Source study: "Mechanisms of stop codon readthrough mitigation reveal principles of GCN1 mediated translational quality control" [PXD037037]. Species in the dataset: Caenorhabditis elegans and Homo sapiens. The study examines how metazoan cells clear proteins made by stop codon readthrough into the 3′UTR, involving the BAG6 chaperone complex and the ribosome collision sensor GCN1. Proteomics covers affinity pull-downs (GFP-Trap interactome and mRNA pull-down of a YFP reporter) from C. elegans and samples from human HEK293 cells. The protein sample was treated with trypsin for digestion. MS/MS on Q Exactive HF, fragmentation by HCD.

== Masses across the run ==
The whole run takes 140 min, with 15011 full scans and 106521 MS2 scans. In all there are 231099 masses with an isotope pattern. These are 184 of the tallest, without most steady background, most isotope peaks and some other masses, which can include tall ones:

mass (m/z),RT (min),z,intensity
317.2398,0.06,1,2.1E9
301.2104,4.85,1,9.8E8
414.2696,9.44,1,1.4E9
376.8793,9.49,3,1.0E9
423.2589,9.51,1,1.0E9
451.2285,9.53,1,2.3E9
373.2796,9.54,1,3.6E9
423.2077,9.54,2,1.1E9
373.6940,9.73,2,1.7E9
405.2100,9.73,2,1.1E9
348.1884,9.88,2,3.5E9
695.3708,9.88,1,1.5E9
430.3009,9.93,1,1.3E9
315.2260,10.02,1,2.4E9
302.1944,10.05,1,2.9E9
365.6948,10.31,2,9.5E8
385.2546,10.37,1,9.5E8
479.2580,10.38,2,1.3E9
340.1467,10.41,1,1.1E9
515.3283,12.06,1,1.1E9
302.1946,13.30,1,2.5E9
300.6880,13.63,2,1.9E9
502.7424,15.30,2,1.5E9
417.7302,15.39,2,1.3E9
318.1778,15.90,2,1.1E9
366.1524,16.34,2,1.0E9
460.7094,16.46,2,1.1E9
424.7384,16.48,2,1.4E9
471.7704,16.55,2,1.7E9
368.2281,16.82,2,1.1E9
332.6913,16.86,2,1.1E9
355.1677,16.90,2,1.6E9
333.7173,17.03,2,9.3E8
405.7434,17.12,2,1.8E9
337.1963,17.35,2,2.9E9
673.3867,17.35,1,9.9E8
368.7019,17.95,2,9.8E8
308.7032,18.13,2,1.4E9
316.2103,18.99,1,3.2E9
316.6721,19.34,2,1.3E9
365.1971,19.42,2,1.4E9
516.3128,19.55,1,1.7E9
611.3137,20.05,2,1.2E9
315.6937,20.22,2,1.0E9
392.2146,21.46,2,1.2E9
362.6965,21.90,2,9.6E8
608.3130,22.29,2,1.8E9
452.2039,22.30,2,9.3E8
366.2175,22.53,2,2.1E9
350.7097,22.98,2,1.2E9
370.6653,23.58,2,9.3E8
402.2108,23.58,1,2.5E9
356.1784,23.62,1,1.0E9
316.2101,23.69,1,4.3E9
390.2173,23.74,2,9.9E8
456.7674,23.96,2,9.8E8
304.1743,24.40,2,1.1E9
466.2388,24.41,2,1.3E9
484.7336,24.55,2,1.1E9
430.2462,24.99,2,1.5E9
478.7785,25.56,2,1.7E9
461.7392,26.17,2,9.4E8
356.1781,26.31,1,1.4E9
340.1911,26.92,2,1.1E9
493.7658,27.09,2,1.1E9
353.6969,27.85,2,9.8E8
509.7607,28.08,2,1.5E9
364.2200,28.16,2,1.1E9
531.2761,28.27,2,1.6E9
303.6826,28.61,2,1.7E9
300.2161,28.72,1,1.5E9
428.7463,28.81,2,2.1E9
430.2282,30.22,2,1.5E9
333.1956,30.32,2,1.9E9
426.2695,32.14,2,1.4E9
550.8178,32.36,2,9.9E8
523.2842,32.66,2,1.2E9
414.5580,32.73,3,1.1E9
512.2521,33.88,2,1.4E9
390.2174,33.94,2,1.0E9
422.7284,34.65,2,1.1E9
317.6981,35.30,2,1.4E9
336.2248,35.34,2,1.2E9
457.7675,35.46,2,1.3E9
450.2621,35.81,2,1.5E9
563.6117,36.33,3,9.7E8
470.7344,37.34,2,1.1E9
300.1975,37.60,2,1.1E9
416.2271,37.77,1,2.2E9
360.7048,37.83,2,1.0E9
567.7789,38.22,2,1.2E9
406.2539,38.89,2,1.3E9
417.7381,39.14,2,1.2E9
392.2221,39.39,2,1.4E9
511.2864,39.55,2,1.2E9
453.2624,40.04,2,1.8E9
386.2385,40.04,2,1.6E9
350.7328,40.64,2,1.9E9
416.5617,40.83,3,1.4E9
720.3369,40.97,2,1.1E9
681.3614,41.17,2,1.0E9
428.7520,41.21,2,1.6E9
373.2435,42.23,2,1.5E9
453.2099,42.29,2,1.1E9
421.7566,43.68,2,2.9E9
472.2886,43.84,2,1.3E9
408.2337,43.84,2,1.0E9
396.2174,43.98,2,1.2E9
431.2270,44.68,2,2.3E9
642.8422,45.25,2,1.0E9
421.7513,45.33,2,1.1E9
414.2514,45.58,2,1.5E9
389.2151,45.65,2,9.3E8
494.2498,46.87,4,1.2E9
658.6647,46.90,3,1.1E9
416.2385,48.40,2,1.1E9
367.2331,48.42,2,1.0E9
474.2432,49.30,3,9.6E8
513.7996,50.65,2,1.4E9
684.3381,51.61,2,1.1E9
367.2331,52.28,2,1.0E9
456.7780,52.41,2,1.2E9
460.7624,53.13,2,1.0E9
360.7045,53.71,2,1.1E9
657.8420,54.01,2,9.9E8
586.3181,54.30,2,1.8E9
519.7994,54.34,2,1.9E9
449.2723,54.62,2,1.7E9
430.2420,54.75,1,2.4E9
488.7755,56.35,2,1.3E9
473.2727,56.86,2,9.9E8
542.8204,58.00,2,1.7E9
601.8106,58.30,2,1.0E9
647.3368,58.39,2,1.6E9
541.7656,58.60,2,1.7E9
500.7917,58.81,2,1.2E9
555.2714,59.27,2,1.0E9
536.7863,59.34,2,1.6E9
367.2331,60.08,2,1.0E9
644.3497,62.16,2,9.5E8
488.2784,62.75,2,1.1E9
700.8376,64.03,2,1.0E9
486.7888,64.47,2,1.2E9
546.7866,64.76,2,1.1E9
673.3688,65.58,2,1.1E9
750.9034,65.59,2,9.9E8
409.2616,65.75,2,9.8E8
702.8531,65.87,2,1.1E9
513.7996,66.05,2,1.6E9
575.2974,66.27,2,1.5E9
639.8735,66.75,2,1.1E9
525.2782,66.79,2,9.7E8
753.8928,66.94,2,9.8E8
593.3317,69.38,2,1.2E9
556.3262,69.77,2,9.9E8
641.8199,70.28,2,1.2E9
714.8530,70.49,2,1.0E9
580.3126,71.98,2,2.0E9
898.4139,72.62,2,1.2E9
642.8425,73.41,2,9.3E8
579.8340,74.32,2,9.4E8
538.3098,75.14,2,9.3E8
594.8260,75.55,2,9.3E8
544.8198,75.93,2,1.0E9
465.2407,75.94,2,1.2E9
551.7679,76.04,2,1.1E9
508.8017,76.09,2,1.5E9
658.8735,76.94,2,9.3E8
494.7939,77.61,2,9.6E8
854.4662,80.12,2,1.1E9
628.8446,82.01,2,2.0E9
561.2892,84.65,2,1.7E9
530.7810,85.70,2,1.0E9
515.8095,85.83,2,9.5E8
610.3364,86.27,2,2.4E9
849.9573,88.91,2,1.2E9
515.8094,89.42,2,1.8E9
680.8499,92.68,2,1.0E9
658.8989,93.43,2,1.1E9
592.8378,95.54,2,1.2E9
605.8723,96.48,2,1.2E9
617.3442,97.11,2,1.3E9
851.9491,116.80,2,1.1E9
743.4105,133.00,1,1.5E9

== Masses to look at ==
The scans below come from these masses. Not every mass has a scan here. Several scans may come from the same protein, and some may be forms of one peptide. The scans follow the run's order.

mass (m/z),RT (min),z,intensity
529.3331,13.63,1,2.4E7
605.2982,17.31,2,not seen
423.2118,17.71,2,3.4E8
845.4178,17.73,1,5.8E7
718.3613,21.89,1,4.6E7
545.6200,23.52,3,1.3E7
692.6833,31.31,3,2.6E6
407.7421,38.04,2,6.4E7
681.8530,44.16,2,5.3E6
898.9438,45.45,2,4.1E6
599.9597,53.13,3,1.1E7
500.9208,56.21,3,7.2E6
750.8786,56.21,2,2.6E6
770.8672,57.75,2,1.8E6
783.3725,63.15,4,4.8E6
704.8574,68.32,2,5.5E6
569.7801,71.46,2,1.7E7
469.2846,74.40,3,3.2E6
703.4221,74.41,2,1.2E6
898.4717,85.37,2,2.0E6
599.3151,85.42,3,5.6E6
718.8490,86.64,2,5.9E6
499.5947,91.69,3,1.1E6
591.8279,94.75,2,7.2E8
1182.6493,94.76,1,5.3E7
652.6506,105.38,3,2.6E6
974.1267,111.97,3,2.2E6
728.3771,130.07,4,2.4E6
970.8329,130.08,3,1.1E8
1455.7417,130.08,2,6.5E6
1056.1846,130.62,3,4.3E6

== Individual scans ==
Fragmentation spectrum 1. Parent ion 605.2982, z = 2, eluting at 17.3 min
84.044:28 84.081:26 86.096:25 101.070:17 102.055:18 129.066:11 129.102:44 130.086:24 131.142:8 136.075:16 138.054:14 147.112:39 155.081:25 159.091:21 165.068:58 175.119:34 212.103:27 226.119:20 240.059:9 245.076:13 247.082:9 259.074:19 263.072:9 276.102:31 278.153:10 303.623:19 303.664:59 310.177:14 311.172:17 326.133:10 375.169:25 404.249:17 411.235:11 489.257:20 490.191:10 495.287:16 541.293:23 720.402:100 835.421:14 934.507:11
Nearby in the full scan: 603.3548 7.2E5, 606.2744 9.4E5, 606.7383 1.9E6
Peak labels: 84.044 immonium Q-NH3; 84.081 immonium K-NH3; 101.070 immonium Q; 129.102 y(1)-H2O; 130.086 y(1)-NH3; 136.075 immonium Y; 147.112 y(1); 212.103 b(2)-CH4SO; 226.119 int PQ; 259.074 b(2)-NH3; 276.102 b(2); 303.664 y(4)-NH3^2; 310.177 y(2); 311.172 b(3)-CH4SO; 375.169 b(3); 411.235 int PQK(cam); 490.191 b(4); 495.287 y(3); 720.402 y(5); 835.421 y(6); 934.507 y(7)
Top hit: M(ox)QVDPQK(cam)YK (prob. 90%)
Source protein: Solute carrier family 25 member 3 (SLC25A3, Q00325, Homo sapiens)

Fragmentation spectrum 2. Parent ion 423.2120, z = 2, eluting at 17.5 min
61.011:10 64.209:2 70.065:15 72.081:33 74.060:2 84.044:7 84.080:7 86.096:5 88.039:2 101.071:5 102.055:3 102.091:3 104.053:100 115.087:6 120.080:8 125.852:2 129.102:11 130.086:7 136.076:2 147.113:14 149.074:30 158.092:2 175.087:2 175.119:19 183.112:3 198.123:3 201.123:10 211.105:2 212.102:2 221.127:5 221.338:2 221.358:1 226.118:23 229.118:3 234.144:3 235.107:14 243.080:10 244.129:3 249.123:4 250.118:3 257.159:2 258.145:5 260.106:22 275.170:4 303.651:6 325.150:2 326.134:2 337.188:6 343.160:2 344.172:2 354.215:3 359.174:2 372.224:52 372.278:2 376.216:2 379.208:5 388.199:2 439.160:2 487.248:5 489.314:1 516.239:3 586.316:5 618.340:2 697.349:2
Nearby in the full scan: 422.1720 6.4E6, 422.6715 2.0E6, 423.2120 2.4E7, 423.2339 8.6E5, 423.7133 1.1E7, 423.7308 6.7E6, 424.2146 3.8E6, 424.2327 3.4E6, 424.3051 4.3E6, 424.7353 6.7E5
Peak labels: 70.065 immonium P; 72.081 immonium V; 84.044 immonium Q-NH3; 84.080 immonium K-NH3; 88.039 immonium D; 101.071 immonium Q; 104.053 immonium M; 129.102 y(1)-H2O; 130.086 y(1)-NH3; 147.113 y(1); 198.123 int PQ-CO; 226.118 int PQ; 243.080 b(2)-NH3; 244.129 y(4)^2; 257.159 y(2)-H2O; 258.145 y(2)-NH3; 260.106 b(2); 275.170 y(2); 343.160 int QVD; 354.215 y(3)-H2O; 359.174 b(3); 372.224 y(3); 487.248 y(4); 586.316 y(5); 697.349 y(6)-NH3
Top hit: MQVDPQK (prob. 99%)
Source protein: Solute carrier family 25 member 3 (SLC25A3, Q00325, Homo sapiens)

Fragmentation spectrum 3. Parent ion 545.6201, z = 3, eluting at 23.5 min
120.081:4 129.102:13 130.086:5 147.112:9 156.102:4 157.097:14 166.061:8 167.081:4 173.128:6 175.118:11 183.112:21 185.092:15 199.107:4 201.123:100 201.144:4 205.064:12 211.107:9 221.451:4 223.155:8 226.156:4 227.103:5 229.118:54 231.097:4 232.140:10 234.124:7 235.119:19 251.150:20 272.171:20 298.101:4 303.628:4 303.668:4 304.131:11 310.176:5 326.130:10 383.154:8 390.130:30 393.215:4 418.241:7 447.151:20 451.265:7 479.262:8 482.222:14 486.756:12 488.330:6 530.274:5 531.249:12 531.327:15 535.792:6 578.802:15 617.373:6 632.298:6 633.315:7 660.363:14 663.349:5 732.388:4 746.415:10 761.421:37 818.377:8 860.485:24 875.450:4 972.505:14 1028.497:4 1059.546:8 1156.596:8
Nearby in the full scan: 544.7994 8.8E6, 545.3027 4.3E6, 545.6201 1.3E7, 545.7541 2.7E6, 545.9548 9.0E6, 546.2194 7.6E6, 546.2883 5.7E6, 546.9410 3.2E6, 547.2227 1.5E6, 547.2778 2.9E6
Peak labels: 129.102 y(1)-H2O; 130.086 y(1)-NH3; 147.112 y(1); 201.123 a(2); 211.107 b(2)-H2O; 229.118 b(2); 451.265 a(4); 479.262 b(4); 486.756 y(7)^2; 488.330 y(3); 530.274 y(8)^2; 578.802 y(9)^2; 617.373 y(4); 663.349 b(6); 746.415 y(5); 875.450 y(6); 972.505 y(7); 1059.546 y(8); 1156.596 y(9)
Top hit: DLLHPSPEEEK(cam)RK (prob. 75%)
Source protein: Small ribosomal subunit protein eS27 (RPS27, P42677, Homo sapiens), if the peptide is right

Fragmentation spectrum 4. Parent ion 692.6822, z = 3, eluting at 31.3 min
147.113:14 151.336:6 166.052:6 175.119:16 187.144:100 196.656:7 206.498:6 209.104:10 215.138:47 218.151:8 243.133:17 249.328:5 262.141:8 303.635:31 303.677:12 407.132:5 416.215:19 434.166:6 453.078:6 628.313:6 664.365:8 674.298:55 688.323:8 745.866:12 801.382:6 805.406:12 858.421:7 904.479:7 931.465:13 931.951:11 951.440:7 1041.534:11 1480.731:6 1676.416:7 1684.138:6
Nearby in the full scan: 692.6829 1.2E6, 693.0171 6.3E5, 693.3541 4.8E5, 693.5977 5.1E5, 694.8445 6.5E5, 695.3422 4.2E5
Peak labels: none
Top hit: none found

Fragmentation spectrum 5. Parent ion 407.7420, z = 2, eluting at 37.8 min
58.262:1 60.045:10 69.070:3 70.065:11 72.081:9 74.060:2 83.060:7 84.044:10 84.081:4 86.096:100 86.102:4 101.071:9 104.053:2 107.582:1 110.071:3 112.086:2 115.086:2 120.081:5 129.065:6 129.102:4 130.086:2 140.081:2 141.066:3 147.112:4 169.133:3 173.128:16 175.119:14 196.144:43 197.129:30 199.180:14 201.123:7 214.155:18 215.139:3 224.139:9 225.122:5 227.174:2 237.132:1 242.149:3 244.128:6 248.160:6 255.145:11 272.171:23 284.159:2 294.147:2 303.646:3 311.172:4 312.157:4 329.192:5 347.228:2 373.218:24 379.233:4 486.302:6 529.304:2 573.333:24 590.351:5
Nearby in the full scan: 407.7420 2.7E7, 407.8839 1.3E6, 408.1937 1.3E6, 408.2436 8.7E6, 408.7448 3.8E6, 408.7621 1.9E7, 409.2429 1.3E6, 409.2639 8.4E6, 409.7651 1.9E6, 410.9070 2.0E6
Peak labels: 60.045 immonium S; 70.065 immonium P; 74.060 immonium T; 84.044 immonium Q-NH3; 86.096 immonium L/I; 101.071 a(1); 112.086 immonium R-NH3; 173.128 int LS-CO; 175.119 y(1); 197.129 int LT-H2O; 201.123 int LS; 214.155 a(2); 215.139 int LT; 224.139 b(2)-H2O; 225.122 b(2)-NH3; 242.149 b(2); 255.145 y(2)-NH3; 272.171 y(2); 311.172 b(3)-H2O; 312.157 b(3)-NH3; 373.218 y(3); 486.302 y(4); 573.333 y(5)
Top hit: QLSLTPR (prob. 99%)
Source protein: Large ribosomal subunit protein mL39 (MRPL39, Q9NYK5, Homo sapiens)

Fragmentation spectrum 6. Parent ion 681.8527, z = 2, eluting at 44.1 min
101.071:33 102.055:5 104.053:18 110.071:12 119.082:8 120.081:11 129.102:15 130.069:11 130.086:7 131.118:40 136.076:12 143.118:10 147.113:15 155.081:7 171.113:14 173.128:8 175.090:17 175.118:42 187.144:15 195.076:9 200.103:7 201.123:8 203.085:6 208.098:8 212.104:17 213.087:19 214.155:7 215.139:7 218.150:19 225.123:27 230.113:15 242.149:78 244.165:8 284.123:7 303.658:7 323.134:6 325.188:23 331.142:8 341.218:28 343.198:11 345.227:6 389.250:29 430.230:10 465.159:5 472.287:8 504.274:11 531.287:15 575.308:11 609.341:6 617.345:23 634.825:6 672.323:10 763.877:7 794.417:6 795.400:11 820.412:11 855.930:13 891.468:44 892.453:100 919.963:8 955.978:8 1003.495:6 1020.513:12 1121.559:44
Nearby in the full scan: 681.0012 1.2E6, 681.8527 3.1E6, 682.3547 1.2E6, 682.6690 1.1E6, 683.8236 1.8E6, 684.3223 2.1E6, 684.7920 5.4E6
Peak labels: 101.071 immonium Q; 136.076 immonium Y; 155.081 int PG; 175.118 y(1); 187.144 int TL-CO; 212.104 int QT-H2O; 214.155 a(2); 215.139 int TL; 225.123 b(2)-NH3; 230.113 int QT; 242.149 b(2); 325.188 b(3)-H2O; 343.198 b(3); 389.250 y(3); 504.274 y(4); 575.308 y(5); 795.400 y(7); 892.453 y(8); 1003.495 y(9)-NH3; 1020.513 y(9); 1121.559 y(10)
Top hit: IQTQPGYAN(deam)TLR (prob. 99%)
Source protein: Solute carrier family 25 member 3 (SLC25A3, Q00325, Homo sapiens)

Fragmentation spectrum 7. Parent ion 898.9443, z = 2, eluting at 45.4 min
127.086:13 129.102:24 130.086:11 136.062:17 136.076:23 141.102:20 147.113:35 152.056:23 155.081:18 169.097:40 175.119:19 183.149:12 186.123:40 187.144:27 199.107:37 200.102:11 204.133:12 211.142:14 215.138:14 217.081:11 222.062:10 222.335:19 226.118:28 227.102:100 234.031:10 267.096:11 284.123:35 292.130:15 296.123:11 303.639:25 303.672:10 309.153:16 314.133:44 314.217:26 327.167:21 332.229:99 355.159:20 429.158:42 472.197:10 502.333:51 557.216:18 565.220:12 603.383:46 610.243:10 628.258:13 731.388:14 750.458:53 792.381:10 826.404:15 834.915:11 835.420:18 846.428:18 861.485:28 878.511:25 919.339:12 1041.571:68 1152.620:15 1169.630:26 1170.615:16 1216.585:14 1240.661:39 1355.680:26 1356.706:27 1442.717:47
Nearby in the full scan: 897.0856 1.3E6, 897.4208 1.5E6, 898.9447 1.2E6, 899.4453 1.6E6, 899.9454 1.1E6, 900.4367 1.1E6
Peak labels: 127.086 int GP-CO; 129.102 y(1)-H2O; 130.086 y(1)-NH3; 136.076 immonium Y; 147.113 y(1); 155.081 int GP; 199.107 int PE-CO; 200.102 int AQ; 217.081 int ES; 226.118 b(3); 227.102 int PE; 284.123 int GPE; 292.130 int QY; 296.123 int PES-H2O; 314.133 int PES; 314.217 y(2)-H2O; 327.167 a(4); 332.229 y(2); 355.159 b(4); 429.158 int PESD; 502.333 y(4); 557.216 b(6); 603.383 y(5); 610.243 b(7)-H2O; 628.258 b(7); 750.458 y(6); 826.404 y(14)-NH3^2; 834.915 y(14)^2; 835.420 y(14)^2+i; 861.485 y(7)-NH3; 878.511 y(7); 1041.571 y(8); 1152.620 y(9)-NH3; 1169.630 y(9); 1240.661 y(10); 1355.680 y(11); 1442.717 y(12)
Top hit: AGPESDAQYQFTGIK(cam)K (prob. 70%)
Source protein: ATP synthase F(0) complex subunit k, mitochondrial (ATP5MK, Q96IX5, Homo sapiens), if the peptide is right

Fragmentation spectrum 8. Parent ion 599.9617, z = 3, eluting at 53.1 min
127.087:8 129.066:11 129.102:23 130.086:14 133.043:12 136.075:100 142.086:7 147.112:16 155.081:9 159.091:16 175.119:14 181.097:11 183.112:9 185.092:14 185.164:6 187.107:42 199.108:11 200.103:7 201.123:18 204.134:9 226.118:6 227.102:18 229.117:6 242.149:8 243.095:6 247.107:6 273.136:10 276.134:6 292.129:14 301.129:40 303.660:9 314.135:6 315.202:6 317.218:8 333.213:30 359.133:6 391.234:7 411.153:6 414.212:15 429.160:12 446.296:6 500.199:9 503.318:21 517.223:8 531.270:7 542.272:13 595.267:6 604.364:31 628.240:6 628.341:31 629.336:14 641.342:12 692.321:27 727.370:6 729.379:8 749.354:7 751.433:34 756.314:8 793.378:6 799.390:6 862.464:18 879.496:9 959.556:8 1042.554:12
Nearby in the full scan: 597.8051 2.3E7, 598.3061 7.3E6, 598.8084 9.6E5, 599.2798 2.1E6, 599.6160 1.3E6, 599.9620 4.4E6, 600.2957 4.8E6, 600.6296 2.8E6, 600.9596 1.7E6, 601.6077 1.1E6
Peak labels: 129.066 b(2); 129.102 y(1)-H2O; 130.086 y(1)-NH3; 136.075 immonium Y; 147.112 y(1); 226.118 b(3); 314.135 int PES; 315.202 y(2)-H2O; 333.213 y(2); 429.160 int PESD; 446.296 y(3); 500.199 int PESDA; 503.318 y(4); 604.364 y(5); 751.433 y(6); 756.314 b(8); 862.464 y(7)-NH3; 879.496 y(7); 1042.554 y(8)
Top hit: AGPESDAQYQFTGIK(cm)K (prob. 75%)
Source protein: ATP synthase F(0) complex subunit k, mitochondrial (ATP5MK, Q96IX5, Homo sapiens), if the peptide is right

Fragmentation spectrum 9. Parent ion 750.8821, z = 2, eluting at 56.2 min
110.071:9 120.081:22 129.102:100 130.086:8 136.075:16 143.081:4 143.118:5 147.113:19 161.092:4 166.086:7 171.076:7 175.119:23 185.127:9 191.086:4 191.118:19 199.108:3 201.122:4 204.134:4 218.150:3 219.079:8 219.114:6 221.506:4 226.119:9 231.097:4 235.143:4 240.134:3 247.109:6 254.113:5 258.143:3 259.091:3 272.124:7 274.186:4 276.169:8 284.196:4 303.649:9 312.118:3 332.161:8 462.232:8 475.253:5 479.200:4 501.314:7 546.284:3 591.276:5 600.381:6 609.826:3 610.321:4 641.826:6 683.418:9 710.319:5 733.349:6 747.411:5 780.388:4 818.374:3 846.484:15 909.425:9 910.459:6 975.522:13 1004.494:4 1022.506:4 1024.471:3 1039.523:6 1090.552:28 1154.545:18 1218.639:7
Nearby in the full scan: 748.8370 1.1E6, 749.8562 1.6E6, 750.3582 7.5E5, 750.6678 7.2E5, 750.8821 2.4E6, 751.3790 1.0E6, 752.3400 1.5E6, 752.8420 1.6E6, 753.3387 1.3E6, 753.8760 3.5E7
Peak labels: 120.081 immonium F; 136.075 immonium Y; 175.119 y(1); 191.118 a(2); 219.114 b(2); 274.186 y(2); 462.232 b(4); 501.314 y(4); 591.276 b(5); 600.381 y(5); 609.826 y(10)-CH4SO^2; 641.826 y(10)^2; 683.418 y(6)-CH4SO; 747.411 y(6); 846.484 y(7)-CH4SO; 975.522 y(8)-CH4SO; 1039.523 y(8); 1090.552 y(9)-CH4SO; 1154.545 y(9); 1218.639 y(10)-CH4SO
Top hit: AFKDEYM(ox)VNLVR (prob. 90%)
Source protein: Large ribosomal subunit protein mL39 (MRPL39, Q9NYK5, Homo sapiens)
Likely co-fragmented peptide: STTSTIESFAAQEK (2+), giving 147.113 y(1); 475.253 y(4); 546.284 y(5); 780.388 y(7); 909.425 y(8)

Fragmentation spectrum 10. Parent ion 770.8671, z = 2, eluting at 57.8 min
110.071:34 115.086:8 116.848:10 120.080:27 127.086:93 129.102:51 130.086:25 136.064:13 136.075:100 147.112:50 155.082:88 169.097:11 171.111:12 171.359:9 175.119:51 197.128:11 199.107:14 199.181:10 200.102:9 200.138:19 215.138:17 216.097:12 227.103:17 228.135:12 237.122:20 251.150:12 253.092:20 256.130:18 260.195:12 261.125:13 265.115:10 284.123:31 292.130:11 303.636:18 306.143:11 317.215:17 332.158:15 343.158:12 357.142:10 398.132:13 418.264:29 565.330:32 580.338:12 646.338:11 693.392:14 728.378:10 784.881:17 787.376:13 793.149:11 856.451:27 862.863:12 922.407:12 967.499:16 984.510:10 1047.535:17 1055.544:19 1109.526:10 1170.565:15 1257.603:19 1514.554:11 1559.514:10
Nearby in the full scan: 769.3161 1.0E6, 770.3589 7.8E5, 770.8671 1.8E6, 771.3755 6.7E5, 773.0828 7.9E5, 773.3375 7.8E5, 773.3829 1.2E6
Peak labels: 120.080 immonium F; 127.086 a(2); 129.102 y(1)-H2O; 130.086 y(1)-NH3; 136.075 immonium Y; 147.112 y(1); 155.082 b(2); 171.111 int GI; 199.107 int PE-CO; 200.102 int AQ; 227.103 int PE; 256.130 a(3); 260.195 y(2); 284.123 b(3); 292.130 int QY; 306.143 int FTG; 317.215 y(3); 418.264 y(4); 565.330 y(5); 693.392 y(6); 856.451 y(7); 984.510 y(8); 1055.544 y(9); 1170.565 y(10); 1257.603 y(11)
Top hit: GPESDAQYQFTGIK (prob. 99%)
Source protein: ATP synthase F(0) complex subunit k, mitochondrial (ATP5MK, Q96IX5, Homo sapiens)

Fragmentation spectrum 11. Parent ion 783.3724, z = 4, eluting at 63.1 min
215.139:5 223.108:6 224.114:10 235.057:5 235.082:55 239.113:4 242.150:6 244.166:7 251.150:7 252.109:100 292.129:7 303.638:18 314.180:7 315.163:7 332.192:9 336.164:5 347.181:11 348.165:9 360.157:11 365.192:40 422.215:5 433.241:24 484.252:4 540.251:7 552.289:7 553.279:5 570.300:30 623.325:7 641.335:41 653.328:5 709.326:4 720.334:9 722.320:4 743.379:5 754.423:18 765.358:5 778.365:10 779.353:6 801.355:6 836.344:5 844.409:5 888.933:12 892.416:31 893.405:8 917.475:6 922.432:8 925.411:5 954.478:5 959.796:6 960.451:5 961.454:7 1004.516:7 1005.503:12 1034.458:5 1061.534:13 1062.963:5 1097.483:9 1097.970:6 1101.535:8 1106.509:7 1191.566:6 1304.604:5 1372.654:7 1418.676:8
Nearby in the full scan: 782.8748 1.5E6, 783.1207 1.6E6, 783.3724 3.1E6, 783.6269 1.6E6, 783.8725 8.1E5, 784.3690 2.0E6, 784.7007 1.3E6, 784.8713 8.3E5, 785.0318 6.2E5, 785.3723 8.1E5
Peak labels: 251.150 b(2); 314.180 y(3)-H2O; 315.163 y(3)-NH3; 332.192 y(3); 365.192 int LHN; 433.241 y(4); 540.251 b(5)-H2O; 552.289 y(5)-H2O; 553.279 y(5)-NH3; 570.300 y(5); 623.325 y(6)-H2O; 641.335 y(6); 754.423 y(7); 778.365 y(14)^2; 917.475 y(8); 1004.516 y(9); 1061.534 y(10); 1304.604 y(12); 1418.676 y(13)
Top hit: HLGSYEC(cam)KLC(cam)LTLHNNEGSYLAHTQGK (prob. 90%)
Source protein: Splicing factor 3A subunit 2 (SF3A2, Q15428, Homo sapiens)

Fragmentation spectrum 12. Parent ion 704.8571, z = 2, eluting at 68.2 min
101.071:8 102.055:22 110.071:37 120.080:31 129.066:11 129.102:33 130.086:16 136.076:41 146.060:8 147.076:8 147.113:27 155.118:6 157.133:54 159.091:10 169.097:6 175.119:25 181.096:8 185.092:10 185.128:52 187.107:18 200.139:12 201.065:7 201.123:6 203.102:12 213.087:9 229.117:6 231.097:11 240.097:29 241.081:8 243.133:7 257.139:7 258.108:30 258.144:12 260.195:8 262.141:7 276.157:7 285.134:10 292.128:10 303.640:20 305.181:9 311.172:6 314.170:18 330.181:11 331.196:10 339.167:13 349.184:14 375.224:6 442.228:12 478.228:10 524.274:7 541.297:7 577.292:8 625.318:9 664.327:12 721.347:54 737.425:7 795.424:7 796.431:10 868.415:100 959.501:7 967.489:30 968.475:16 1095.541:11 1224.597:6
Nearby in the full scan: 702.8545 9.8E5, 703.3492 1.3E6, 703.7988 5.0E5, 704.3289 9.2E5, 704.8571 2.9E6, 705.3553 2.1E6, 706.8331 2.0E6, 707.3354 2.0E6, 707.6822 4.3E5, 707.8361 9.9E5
Peak labels: 101.071 immonium Q; 102.055 immonium E; 120.080 immonium F; 157.133 a(2); 169.097 int SV-H2O; 175.119 y(1); 185.128 b(2); 187.107 int SV; 201.123 int VE-CO; 229.117 int VE; 240.097 int EQ-H2O; 243.133 int LE; 258.108 int EQ; 292.128 int FGS; 314.170 b(3); 349.184 y(3); 442.228 b(4); 478.228 y(4); 524.274 b(5)-NH3; 541.297 b(5); 577.292 y(5); 664.327 y(6); 721.347 y(7); 868.415 y(8); 967.489 y(9); 1095.541 y(10); 1224.597 y(11)
Top hit: ALEQVFGSVESSR (prob. 99%)
Source protein: Paraneoplastic antigen Ma1 (PNMA1, Q8ND90, Homo sapiens)

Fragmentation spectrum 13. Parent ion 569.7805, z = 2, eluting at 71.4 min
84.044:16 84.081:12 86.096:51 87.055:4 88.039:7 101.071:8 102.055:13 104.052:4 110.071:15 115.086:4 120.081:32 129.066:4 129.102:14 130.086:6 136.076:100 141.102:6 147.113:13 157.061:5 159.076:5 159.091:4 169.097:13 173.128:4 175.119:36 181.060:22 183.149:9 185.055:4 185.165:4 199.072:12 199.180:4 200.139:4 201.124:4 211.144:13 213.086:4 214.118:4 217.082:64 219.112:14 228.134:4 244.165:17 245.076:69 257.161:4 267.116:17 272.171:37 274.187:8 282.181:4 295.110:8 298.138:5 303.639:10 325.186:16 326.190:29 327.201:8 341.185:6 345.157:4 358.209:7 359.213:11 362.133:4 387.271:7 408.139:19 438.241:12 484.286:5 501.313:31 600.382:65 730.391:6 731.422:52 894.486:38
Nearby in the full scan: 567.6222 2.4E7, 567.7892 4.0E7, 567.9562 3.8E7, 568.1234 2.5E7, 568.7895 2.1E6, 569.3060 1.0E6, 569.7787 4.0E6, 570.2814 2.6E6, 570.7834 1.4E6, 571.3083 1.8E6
Relative to scan 9, the neutral mass is about 362.20 Da lighter. The peaks in common include scan 9's y(1), y(2), y(4) and y(5).
Peak labels: 84.044 immonium E-H2O; 86.096 immonium L/I; 87.055 immonium N; 88.039 a(1); 102.055 immonium E; 104.052 immonium M; 136.076 immonium Y; 175.119 y(1); 200.139 int NL-CO; 214.118 int VN; 217.082 a(2); 228.134 int NL; 245.076 b(2); 257.161 y(2)-NH3; 267.116 int YM-CO; 274.187 y(2); 295.110 int YM; 327.201 int VNL; 345.157 int MVN; 387.271 y(3); 408.139 b(3); 484.286 y(4)-NH3; 501.313 y(4); 600.382 y(5); 731.422 y(6); 894.486 y(7)
Top hit: DEYMVNLVR (prob. 99%)
Source protein: Large ribosomal subunit protein mL39 (MRPL39, Q9NYK5, Homo sapiens)

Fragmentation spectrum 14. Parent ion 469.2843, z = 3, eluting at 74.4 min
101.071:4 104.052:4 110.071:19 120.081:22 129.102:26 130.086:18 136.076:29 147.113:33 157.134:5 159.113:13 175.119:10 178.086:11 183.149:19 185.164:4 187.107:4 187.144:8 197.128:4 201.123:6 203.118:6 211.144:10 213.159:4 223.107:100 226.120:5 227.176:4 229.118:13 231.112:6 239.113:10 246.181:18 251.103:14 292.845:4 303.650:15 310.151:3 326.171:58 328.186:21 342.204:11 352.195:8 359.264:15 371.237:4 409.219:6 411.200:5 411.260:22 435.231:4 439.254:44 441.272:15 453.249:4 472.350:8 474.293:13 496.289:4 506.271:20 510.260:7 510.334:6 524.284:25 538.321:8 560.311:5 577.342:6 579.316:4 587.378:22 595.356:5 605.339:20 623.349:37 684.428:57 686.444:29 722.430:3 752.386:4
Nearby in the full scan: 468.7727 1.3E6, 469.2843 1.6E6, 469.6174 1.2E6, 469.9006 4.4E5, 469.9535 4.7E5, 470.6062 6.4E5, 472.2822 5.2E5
Peak labels: 110.071 immonium H; 129.102 y(1)-H2O; 130.086 y(1)-NH3; 147.113 y(1); 187.144 a(2); 197.128 b(2)-H2O; 246.181 y(2); 310.151 int HTA; 326.171 int PLD; 328.186 int DLV; 342.204 int LDL; 352.195 b(3); 359.264 y(3); 409.219 int HTAV; 411.200 int THTA; 435.231 b(4)-H2O; 439.254 int PLDL; 441.272 int LDLV; 453.249 b(4); 474.293 y(4); 496.289 a(5); 506.271 b(5)-H2O; 524.284 b(5); 538.321 int PLDLV; 587.378 y(5); 595.356 a(6); 605.339 b(6)-H2O; 623.349 b(6); 684.428 y(6); 722.430 b(7)
Top hit: LTHTAVVPLDLVK (prob. 99%)
Source protein: a variant or close relative of Solute carrier family 25 member 3 (SLC25A3, Q00325, Homo sapiens)

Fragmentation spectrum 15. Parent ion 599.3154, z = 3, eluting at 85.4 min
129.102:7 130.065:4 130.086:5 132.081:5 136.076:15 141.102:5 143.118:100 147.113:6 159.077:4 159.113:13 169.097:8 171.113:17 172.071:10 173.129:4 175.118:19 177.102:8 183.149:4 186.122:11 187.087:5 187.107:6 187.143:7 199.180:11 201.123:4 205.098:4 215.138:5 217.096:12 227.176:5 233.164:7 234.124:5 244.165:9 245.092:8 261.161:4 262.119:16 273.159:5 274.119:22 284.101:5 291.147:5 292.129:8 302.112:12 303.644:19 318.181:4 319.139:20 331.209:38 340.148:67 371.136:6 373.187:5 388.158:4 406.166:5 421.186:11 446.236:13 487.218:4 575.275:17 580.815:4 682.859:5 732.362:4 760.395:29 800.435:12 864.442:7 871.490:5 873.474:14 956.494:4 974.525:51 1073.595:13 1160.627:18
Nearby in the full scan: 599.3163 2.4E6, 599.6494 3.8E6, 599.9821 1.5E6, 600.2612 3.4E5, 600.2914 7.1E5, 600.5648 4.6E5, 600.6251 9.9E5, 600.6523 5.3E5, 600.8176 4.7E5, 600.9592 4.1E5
Peak labels: 143.118 a(2); 159.113 int SV-CO; 169.097 int SV-H2O; 171.113 b(2); 172.071 int NG; 173.129 int VT-CO; 175.118 y(1); 177.102 int GF-CO; 187.107 int SV; 187.143 int TL-CO; 201.123 int VT; 205.098 int GF; 215.138 int TL; 233.164 int IF-CO; 234.124 int FN-CO; 261.161 int IF; 262.119 int FN; 274.119 int GFS-H2O; 292.129 int GFS; 318.181 b(3); 319.139 int FNG; 331.209 y(3); 446.236 y(4); 487.218 int K(cam)EDG; 575.275 y(5); 580.815 y(10)^2; 682.859 y(12)^2; 760.395 y(6); 873.474 y(7); 974.525 y(8); 1073.595 y(9); 1160.627 y(10)
Top hit: GIFNGFSVTLK(cam)EDGVR (prob. 75%)
Source protein: Solute carrier family 25 member 3 (SLC25A3, Q00325, Homo sapiens), if the peptide is right

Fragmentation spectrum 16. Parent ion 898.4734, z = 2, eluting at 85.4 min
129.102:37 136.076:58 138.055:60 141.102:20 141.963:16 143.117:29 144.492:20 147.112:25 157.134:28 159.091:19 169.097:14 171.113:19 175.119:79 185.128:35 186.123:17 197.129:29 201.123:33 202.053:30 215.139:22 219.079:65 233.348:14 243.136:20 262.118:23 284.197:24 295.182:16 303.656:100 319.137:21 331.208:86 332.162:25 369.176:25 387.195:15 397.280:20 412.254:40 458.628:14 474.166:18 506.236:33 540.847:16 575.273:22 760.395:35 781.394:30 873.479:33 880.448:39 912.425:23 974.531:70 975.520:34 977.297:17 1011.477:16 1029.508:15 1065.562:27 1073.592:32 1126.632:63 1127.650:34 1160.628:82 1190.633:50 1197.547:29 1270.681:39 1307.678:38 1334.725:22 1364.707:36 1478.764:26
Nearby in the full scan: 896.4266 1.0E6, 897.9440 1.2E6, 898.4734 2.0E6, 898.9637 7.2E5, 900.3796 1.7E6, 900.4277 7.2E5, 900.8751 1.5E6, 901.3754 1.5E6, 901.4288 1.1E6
Peak labels: 143.117 a(2); 171.113 b(2); 175.119 y(1); 319.137 int FNG; 331.208 y(3); 575.273 y(5); 760.395 y(6); 873.479 y(7); 974.531 y(8); 1073.592 y(9); 1160.628 y(10); 1307.678 y(11); 1364.707 y(12); 1478.764 y(13)
Top hit: GIFNGFSVTLK(cam)EDGVR (prob. 75%)
Source protein: Solute carrier family 25 member 3 (SLC25A3, Q00325, Homo sapiens), if the peptide is right

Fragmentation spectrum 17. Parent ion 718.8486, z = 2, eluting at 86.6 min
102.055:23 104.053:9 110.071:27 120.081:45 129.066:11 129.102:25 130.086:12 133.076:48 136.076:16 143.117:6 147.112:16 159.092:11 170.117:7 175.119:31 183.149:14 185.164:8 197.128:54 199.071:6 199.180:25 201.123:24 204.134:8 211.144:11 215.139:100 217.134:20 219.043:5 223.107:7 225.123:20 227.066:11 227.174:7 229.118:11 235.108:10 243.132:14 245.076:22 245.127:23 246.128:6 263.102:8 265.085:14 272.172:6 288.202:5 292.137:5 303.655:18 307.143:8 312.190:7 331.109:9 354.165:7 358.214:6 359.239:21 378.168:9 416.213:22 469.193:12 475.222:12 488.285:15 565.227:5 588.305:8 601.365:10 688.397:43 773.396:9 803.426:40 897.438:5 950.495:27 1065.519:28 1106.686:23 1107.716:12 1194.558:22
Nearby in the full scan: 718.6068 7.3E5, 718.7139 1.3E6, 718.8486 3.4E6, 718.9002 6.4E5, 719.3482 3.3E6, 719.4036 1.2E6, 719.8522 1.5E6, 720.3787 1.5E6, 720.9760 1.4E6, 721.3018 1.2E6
Peak labels: 102.055 a(1); 120.081 immonium F; 175.119 y(1); 201.123 int SL; 215.139 a(2); 225.123 b(2)-H2O; 227.066 int ED-H2O; 235.108 int DF-CO; 243.132 b(2); 245.076 int ED; 263.102 int DF; 288.202 y(2); 354.165 b(3)-H2O; 359.239 y(3); 469.193 b(4)-H2O; 488.285 y(4); 601.365 y(5); 688.397 y(6); 803.426 y(7); 950.495 y(8); 1065.519 y(9); 1194.558 y(10)
Top hit: EIEDFDSLEALR (prob. 99%)
Source protein: Ran GTPase-activating protein 1 (RANGAP1, P46060, Homo sapiens)

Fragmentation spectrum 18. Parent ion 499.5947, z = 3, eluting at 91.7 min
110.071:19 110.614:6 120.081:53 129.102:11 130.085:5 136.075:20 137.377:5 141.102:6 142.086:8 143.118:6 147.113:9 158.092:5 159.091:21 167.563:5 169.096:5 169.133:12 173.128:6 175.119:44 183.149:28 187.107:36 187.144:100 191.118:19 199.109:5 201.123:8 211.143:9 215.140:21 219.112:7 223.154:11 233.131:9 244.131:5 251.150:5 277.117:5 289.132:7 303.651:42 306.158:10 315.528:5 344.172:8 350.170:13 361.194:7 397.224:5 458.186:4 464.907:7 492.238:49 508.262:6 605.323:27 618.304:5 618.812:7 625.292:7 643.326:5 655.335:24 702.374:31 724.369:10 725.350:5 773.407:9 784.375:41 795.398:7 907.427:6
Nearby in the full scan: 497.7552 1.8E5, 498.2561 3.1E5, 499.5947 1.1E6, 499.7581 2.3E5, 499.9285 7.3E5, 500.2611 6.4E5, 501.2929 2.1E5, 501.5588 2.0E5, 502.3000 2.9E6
Peak labels: 120.081 immonium F; 136.075 immonium Y; 158.092 y(1)-NH3; 159.091 immonium W; 175.119 y(1); 191.118 a(2); 219.112 b(2); 289.132 y(2)-NH3; 306.158 y(2); 397.224 int PLW; 492.238 y(3); 605.323 y(4); 625.292 b(5); 702.374 y(5); 724.369 b(6); 773.407 y(6); 795.398 b(7)
Top hit: AFYK(cm)GVAPLWMR (prob. 70%)
Source protein: Solute carrier family 25 member 3 (SLC25A3, Q00325, Homo sapiens), if the peptide is right

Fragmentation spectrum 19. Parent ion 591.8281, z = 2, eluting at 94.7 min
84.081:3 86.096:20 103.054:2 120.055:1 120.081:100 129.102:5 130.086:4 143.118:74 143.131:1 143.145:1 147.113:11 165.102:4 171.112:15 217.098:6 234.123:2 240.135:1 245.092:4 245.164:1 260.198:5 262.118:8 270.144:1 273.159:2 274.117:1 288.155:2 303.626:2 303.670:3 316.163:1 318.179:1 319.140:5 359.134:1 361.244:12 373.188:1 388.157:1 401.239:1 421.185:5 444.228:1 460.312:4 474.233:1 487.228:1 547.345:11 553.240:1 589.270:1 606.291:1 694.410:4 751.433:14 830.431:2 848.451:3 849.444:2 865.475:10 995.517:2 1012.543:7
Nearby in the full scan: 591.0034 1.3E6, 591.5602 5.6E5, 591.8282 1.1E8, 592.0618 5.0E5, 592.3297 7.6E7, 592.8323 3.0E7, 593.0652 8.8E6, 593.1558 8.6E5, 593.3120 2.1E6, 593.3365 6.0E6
Peak labels: 84.081 immonium K-NH3; 86.096 immonium L/I; 120.081 immonium F; 129.102 y(1)-H2O; 130.086 y(1)-NH3; 143.118 a(2); 147.113 y(1); 171.112 b(2); 234.123 int FN-CO; 260.198 y(2); 262.118 int FN; 270.144 int SVT-H2O; 288.155 int SVT; 318.179 b(3); 319.140 int FNG; 361.244 y(3); 401.239 int SVTL; 460.312 y(4); 547.345 y(5); 694.410 y(6); 751.433 y(7); 848.451 y(8)-NH3; 865.475 y(8); 995.517 y(9)-NH3; 1012.543 y(9)
Top hit: GIFNGFSVTLK (prob. 99%)
Source protein: Solute carrier family 25 member 3 (SLC25A3, Q00325, Homo sapiens)

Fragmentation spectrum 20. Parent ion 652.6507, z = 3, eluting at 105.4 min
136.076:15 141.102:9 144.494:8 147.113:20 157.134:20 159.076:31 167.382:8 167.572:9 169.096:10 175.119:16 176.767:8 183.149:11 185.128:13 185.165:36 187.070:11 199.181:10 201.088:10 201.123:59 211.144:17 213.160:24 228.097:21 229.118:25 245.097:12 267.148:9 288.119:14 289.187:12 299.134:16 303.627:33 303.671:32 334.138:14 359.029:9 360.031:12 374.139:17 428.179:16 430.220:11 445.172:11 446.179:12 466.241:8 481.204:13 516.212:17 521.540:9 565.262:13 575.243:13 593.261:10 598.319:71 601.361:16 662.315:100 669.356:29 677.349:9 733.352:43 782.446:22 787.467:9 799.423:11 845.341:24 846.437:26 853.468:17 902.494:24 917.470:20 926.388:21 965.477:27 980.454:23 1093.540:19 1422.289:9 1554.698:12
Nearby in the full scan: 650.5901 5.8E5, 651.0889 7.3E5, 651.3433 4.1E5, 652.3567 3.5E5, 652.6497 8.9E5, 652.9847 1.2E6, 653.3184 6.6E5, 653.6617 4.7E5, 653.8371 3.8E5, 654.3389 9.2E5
Peak labels: 147.113 y(1); 159.076 b(2); 201.123 y(2)-NH3; 228.097 b(3)-H2O; 288.119 int SAE; 289.187 y(3); 299.134 b(4)-H2O; 334.138 int FAD; 374.139 int PM(ox)E; 428.179 b(5)-H2O; 445.172 int APM(ox)E; 516.212 int PM(ox)EAA; 565.262 y(5); 575.243 b(6)-H2O; 593.261 b(6); 598.319 y(6)-CH4SO; 662.315 y(6); 669.356 y(7)-CH4SO; 733.352 y(7); 846.437 y(8); 917.470 y(9); 926.388 b(9)
Top hit: SASAEFFADIALAPM(ox)EAAK (prob. 99%)
Source protein: Solute carrier family 25 member 3 (SLC25A3, Q00325, Homo sapiens)

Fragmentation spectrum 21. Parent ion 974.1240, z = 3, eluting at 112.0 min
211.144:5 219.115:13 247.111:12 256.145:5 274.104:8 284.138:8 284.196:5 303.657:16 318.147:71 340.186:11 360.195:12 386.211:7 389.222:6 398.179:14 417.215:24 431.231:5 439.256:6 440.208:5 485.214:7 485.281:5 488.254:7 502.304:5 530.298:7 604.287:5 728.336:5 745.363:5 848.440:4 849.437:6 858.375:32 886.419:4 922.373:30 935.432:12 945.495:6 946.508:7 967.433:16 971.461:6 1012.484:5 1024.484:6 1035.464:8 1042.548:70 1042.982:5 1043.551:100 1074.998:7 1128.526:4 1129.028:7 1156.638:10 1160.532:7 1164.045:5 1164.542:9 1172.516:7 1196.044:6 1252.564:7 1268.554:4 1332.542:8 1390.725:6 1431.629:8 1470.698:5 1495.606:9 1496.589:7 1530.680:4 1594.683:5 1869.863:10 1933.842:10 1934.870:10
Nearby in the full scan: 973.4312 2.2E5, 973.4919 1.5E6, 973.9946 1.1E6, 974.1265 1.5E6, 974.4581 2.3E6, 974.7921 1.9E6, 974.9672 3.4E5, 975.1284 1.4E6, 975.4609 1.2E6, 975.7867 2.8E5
Peak labels: 274.104 int GDT; 284.196 int VLA; 318.147 b(3); 340.186 int PIE; 360.195 int IM(ox)V; 389.222 a(4); 417.215 b(4); 431.231 int M(ox)VLA; 439.256 int PIEV; 502.304 a(5); 530.298 b(5); 858.375 y(7)-CH4SO; 922.373 y(7); 935.432 y(15)-CH4SO^2; 967.433 y(15)^2; 971.461 y(8)-CH4SO; 1035.464 y(8); 1128.526 y(19)-CH4SO^2; 1129.028 y(19)-CH4SO^2+i; 1160.532 y(19)^2; 1164.045 y(20)-CH4SO^2; 1164.542 y(20)-CH4SO^2+i; 1172.516 y(9); 1196.044 y(20)^2; 1252.564 y(21)^2; 1268.554 y(10)-CH4SO; 1332.542 y(10); 1495.606 y(11); 1530.680 y(12)-CH4SO; 1594.683 y(12); 1869.863 y(15)-CH4SO; 1933.842 y(15)
Top hit: GIM(ox)VLAGDTLPIEVYC(cam)HLPVM(ox)C(cam)EDR (prob. 90%)
Source protein: H/ACA ribonucleoprotein complex subunit 2 (NHP2, Q9NX24, Homo sapiens)

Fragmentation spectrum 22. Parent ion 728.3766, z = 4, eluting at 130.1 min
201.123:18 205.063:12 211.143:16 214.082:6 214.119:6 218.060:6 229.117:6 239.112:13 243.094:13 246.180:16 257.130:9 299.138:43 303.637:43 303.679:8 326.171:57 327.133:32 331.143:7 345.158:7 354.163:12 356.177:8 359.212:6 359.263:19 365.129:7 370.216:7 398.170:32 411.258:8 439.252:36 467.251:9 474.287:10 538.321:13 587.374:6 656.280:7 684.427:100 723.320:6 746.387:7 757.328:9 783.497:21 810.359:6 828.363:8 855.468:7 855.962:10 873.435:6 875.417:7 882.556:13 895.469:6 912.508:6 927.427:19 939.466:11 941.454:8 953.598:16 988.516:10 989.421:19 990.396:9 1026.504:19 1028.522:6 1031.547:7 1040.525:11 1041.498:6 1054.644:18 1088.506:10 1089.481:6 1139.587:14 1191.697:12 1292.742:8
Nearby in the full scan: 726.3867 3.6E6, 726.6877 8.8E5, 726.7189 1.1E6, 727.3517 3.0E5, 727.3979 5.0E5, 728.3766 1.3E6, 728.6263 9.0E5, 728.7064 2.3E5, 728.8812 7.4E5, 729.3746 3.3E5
Compared with scan 14, this peptide measures about 1504.65 Da heavier. Shared peaks include scan 14's y(2), y(3), y(4), y(5) and y(6).
Peak labels: 201.123 int LS; 211.143 int PL; 214.119 int GGV; 218.060 int C(cam)G; 229.117 int LD; 239.112 int TH; 246.180 y(2); 299.138 a(2); 326.171 int PLD; 327.133 b(2); 331.143 int LC(cam)G; 345.158 int ALC(cam); 359.263 y(3); 365.129 int C(cam)GF; 398.170 b(3); 439.252 int PLDL; 474.287 y(4); 538.321 int PLDLV; 587.374 y(5); 684.427 y(6); 783.497 y(7); 855.468 y(16)^2; 855.962 y(16)^2+i; 882.556 y(8); 953.598 y(9); 989.421 b(9); 1054.644 y(10); 1088.506 b(10); 1191.697 y(11); 1292.742 y(12)
Top hit: YYALC(cam)GFGGVLSC(cam)GLTHTAVVPLDLVK (prob. 99%)
Source protein: a variant or close relative of Solute carrier family 25 member 3 (SLC25A3, Q00325, Homo sapiens)

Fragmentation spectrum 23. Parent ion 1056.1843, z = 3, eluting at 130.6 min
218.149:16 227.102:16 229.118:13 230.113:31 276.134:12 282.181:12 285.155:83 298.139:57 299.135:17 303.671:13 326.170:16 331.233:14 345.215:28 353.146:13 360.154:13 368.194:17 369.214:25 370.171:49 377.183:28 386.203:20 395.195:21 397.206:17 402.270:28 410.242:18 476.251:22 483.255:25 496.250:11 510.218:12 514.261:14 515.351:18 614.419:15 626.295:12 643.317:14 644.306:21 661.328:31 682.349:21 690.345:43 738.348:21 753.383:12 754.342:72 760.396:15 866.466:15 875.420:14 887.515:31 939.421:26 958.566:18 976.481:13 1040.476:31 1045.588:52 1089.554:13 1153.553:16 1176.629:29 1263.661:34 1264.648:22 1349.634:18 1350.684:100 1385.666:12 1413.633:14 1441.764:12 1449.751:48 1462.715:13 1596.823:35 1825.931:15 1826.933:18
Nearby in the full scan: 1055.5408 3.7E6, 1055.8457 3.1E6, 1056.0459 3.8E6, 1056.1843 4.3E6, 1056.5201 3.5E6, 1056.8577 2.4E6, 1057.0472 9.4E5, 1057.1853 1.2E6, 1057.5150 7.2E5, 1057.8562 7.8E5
Peak labels: 298.139 b(3); 345.215 y(3); 369.214 a(4); 397.206 b(4); 476.251 y(4); 1349.634 y(11); 1385.666 y(24)^2; 1462.715 y(12)
Top hit: APEVPVISGAFC(cam)YDVVLDSKLDEWMPTK (prob. 60%)
Source protein: Large ribosomal subunit protein mL39 (MRPL39, Q9NYK5, Homo sapiens), if the peptide is right

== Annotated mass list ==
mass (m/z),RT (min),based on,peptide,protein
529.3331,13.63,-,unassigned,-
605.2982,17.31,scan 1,M(ox)QVDPQK(cam)YK,SLC25A3
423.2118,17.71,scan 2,MQVDPQK,SLC25A3
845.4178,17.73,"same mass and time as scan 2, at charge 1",MQVDPQK,SLC25A3
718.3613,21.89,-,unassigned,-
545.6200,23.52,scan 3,DLLHPSPEEEK(cam)RK (uncertain),"RPS27, if the peptide is right"
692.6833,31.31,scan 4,unassigned,-
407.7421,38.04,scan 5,QLSLTPR,MRPL39
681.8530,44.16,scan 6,IQTQPGYAN(deam)TLR,SLC25A3
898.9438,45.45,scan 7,AGPESDAQYQFTGIK(cam)K (uncertain),"ATP5MK, if the peptide is right"
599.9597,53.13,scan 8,AGPESDAQYQFTGIK(cm)K (uncertain),"ATP5MK, if the peptide is right"
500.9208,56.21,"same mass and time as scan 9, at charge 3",AFKDEYM(ox)VNLVR,MRPL39
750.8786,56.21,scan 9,AFKDEYM(ox)VNLVR,MRPL39
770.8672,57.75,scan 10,GPESDAQYQFTGIK,ATP5MK
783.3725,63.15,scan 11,HLGSYEC(cam)KLC(cam)LTLHNNEGSYLAHTQGK,SF3A2
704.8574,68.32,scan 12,ALEQVFGSVESSR,PNMA1
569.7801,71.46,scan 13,DEYMVNLVR,MRPL39
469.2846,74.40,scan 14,LTHTAVVPLDLVK,a variant or close relative of SLC25A3
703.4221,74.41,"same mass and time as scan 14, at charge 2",LTHTAVVPLDLVK,a variant or close relative of SLC25A3
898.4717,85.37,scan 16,GIFNGFSVTLK(cam)EDGVR (uncertain),"SLC25A3, if the peptide is right"
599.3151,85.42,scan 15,GIFNGFSVTLK(cam)EDGVR (uncertain),"SLC25A3, if the peptide is right"
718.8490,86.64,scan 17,EIEDFDSLEALR,RANGAP1
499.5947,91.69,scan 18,AFYK(cm)GVAPLWMR (uncertain),"SLC25A3, if the peptide is right"
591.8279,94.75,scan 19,GIFNGFSVTLK,SLC25A3
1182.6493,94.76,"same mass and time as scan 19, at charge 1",GIFNGFSVTLK,SLC25A3
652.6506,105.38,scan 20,SASAEFFADIALAPM(ox)EAAK,SLC25A3
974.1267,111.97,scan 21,GIM(ox)VLAGDTLPIEVYC(cam)HLPVM(ox)C(cam)EDR,NHP2
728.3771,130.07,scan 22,YYALC(cam)GFGGVLSC(cam)GLTHTAVVPLDLVK,a variant or close relative of SLC25A3
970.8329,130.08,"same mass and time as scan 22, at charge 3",YYALC(cam)GFGGVLSC(cam)GLTHTAVVPLDLVK,a variant or close relative of SLC25A3
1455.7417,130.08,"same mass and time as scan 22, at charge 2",YYALC(cam)GFGGVLSC(cam)GLTHTAVVPLDLVK,a variant or close relative of SLC25A3
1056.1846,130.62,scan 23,APEVPVISGAFC(cam)YDVVLDSKLDEWMPTK (uncertain),"MRPL39, if the peptide is right"

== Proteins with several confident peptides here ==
- Scans 1, 2, 6, 14, 19, 20 and 22: 7 peptides of Solute carrier family 25 member 3 (SLC25A3, Q00325, Homo sapiens) or of its close relatives. Scans 15, 16 and 18 may belong here too.
- Scans 5, 9 and 13: 3 peptides of Large ribosomal subunit protein mL39 (MRPL39, Q9NYK5, Homo sapiens). These scans cover residues 55-61 and 157-168 of its 338 residues. Scan 23 may belong here too.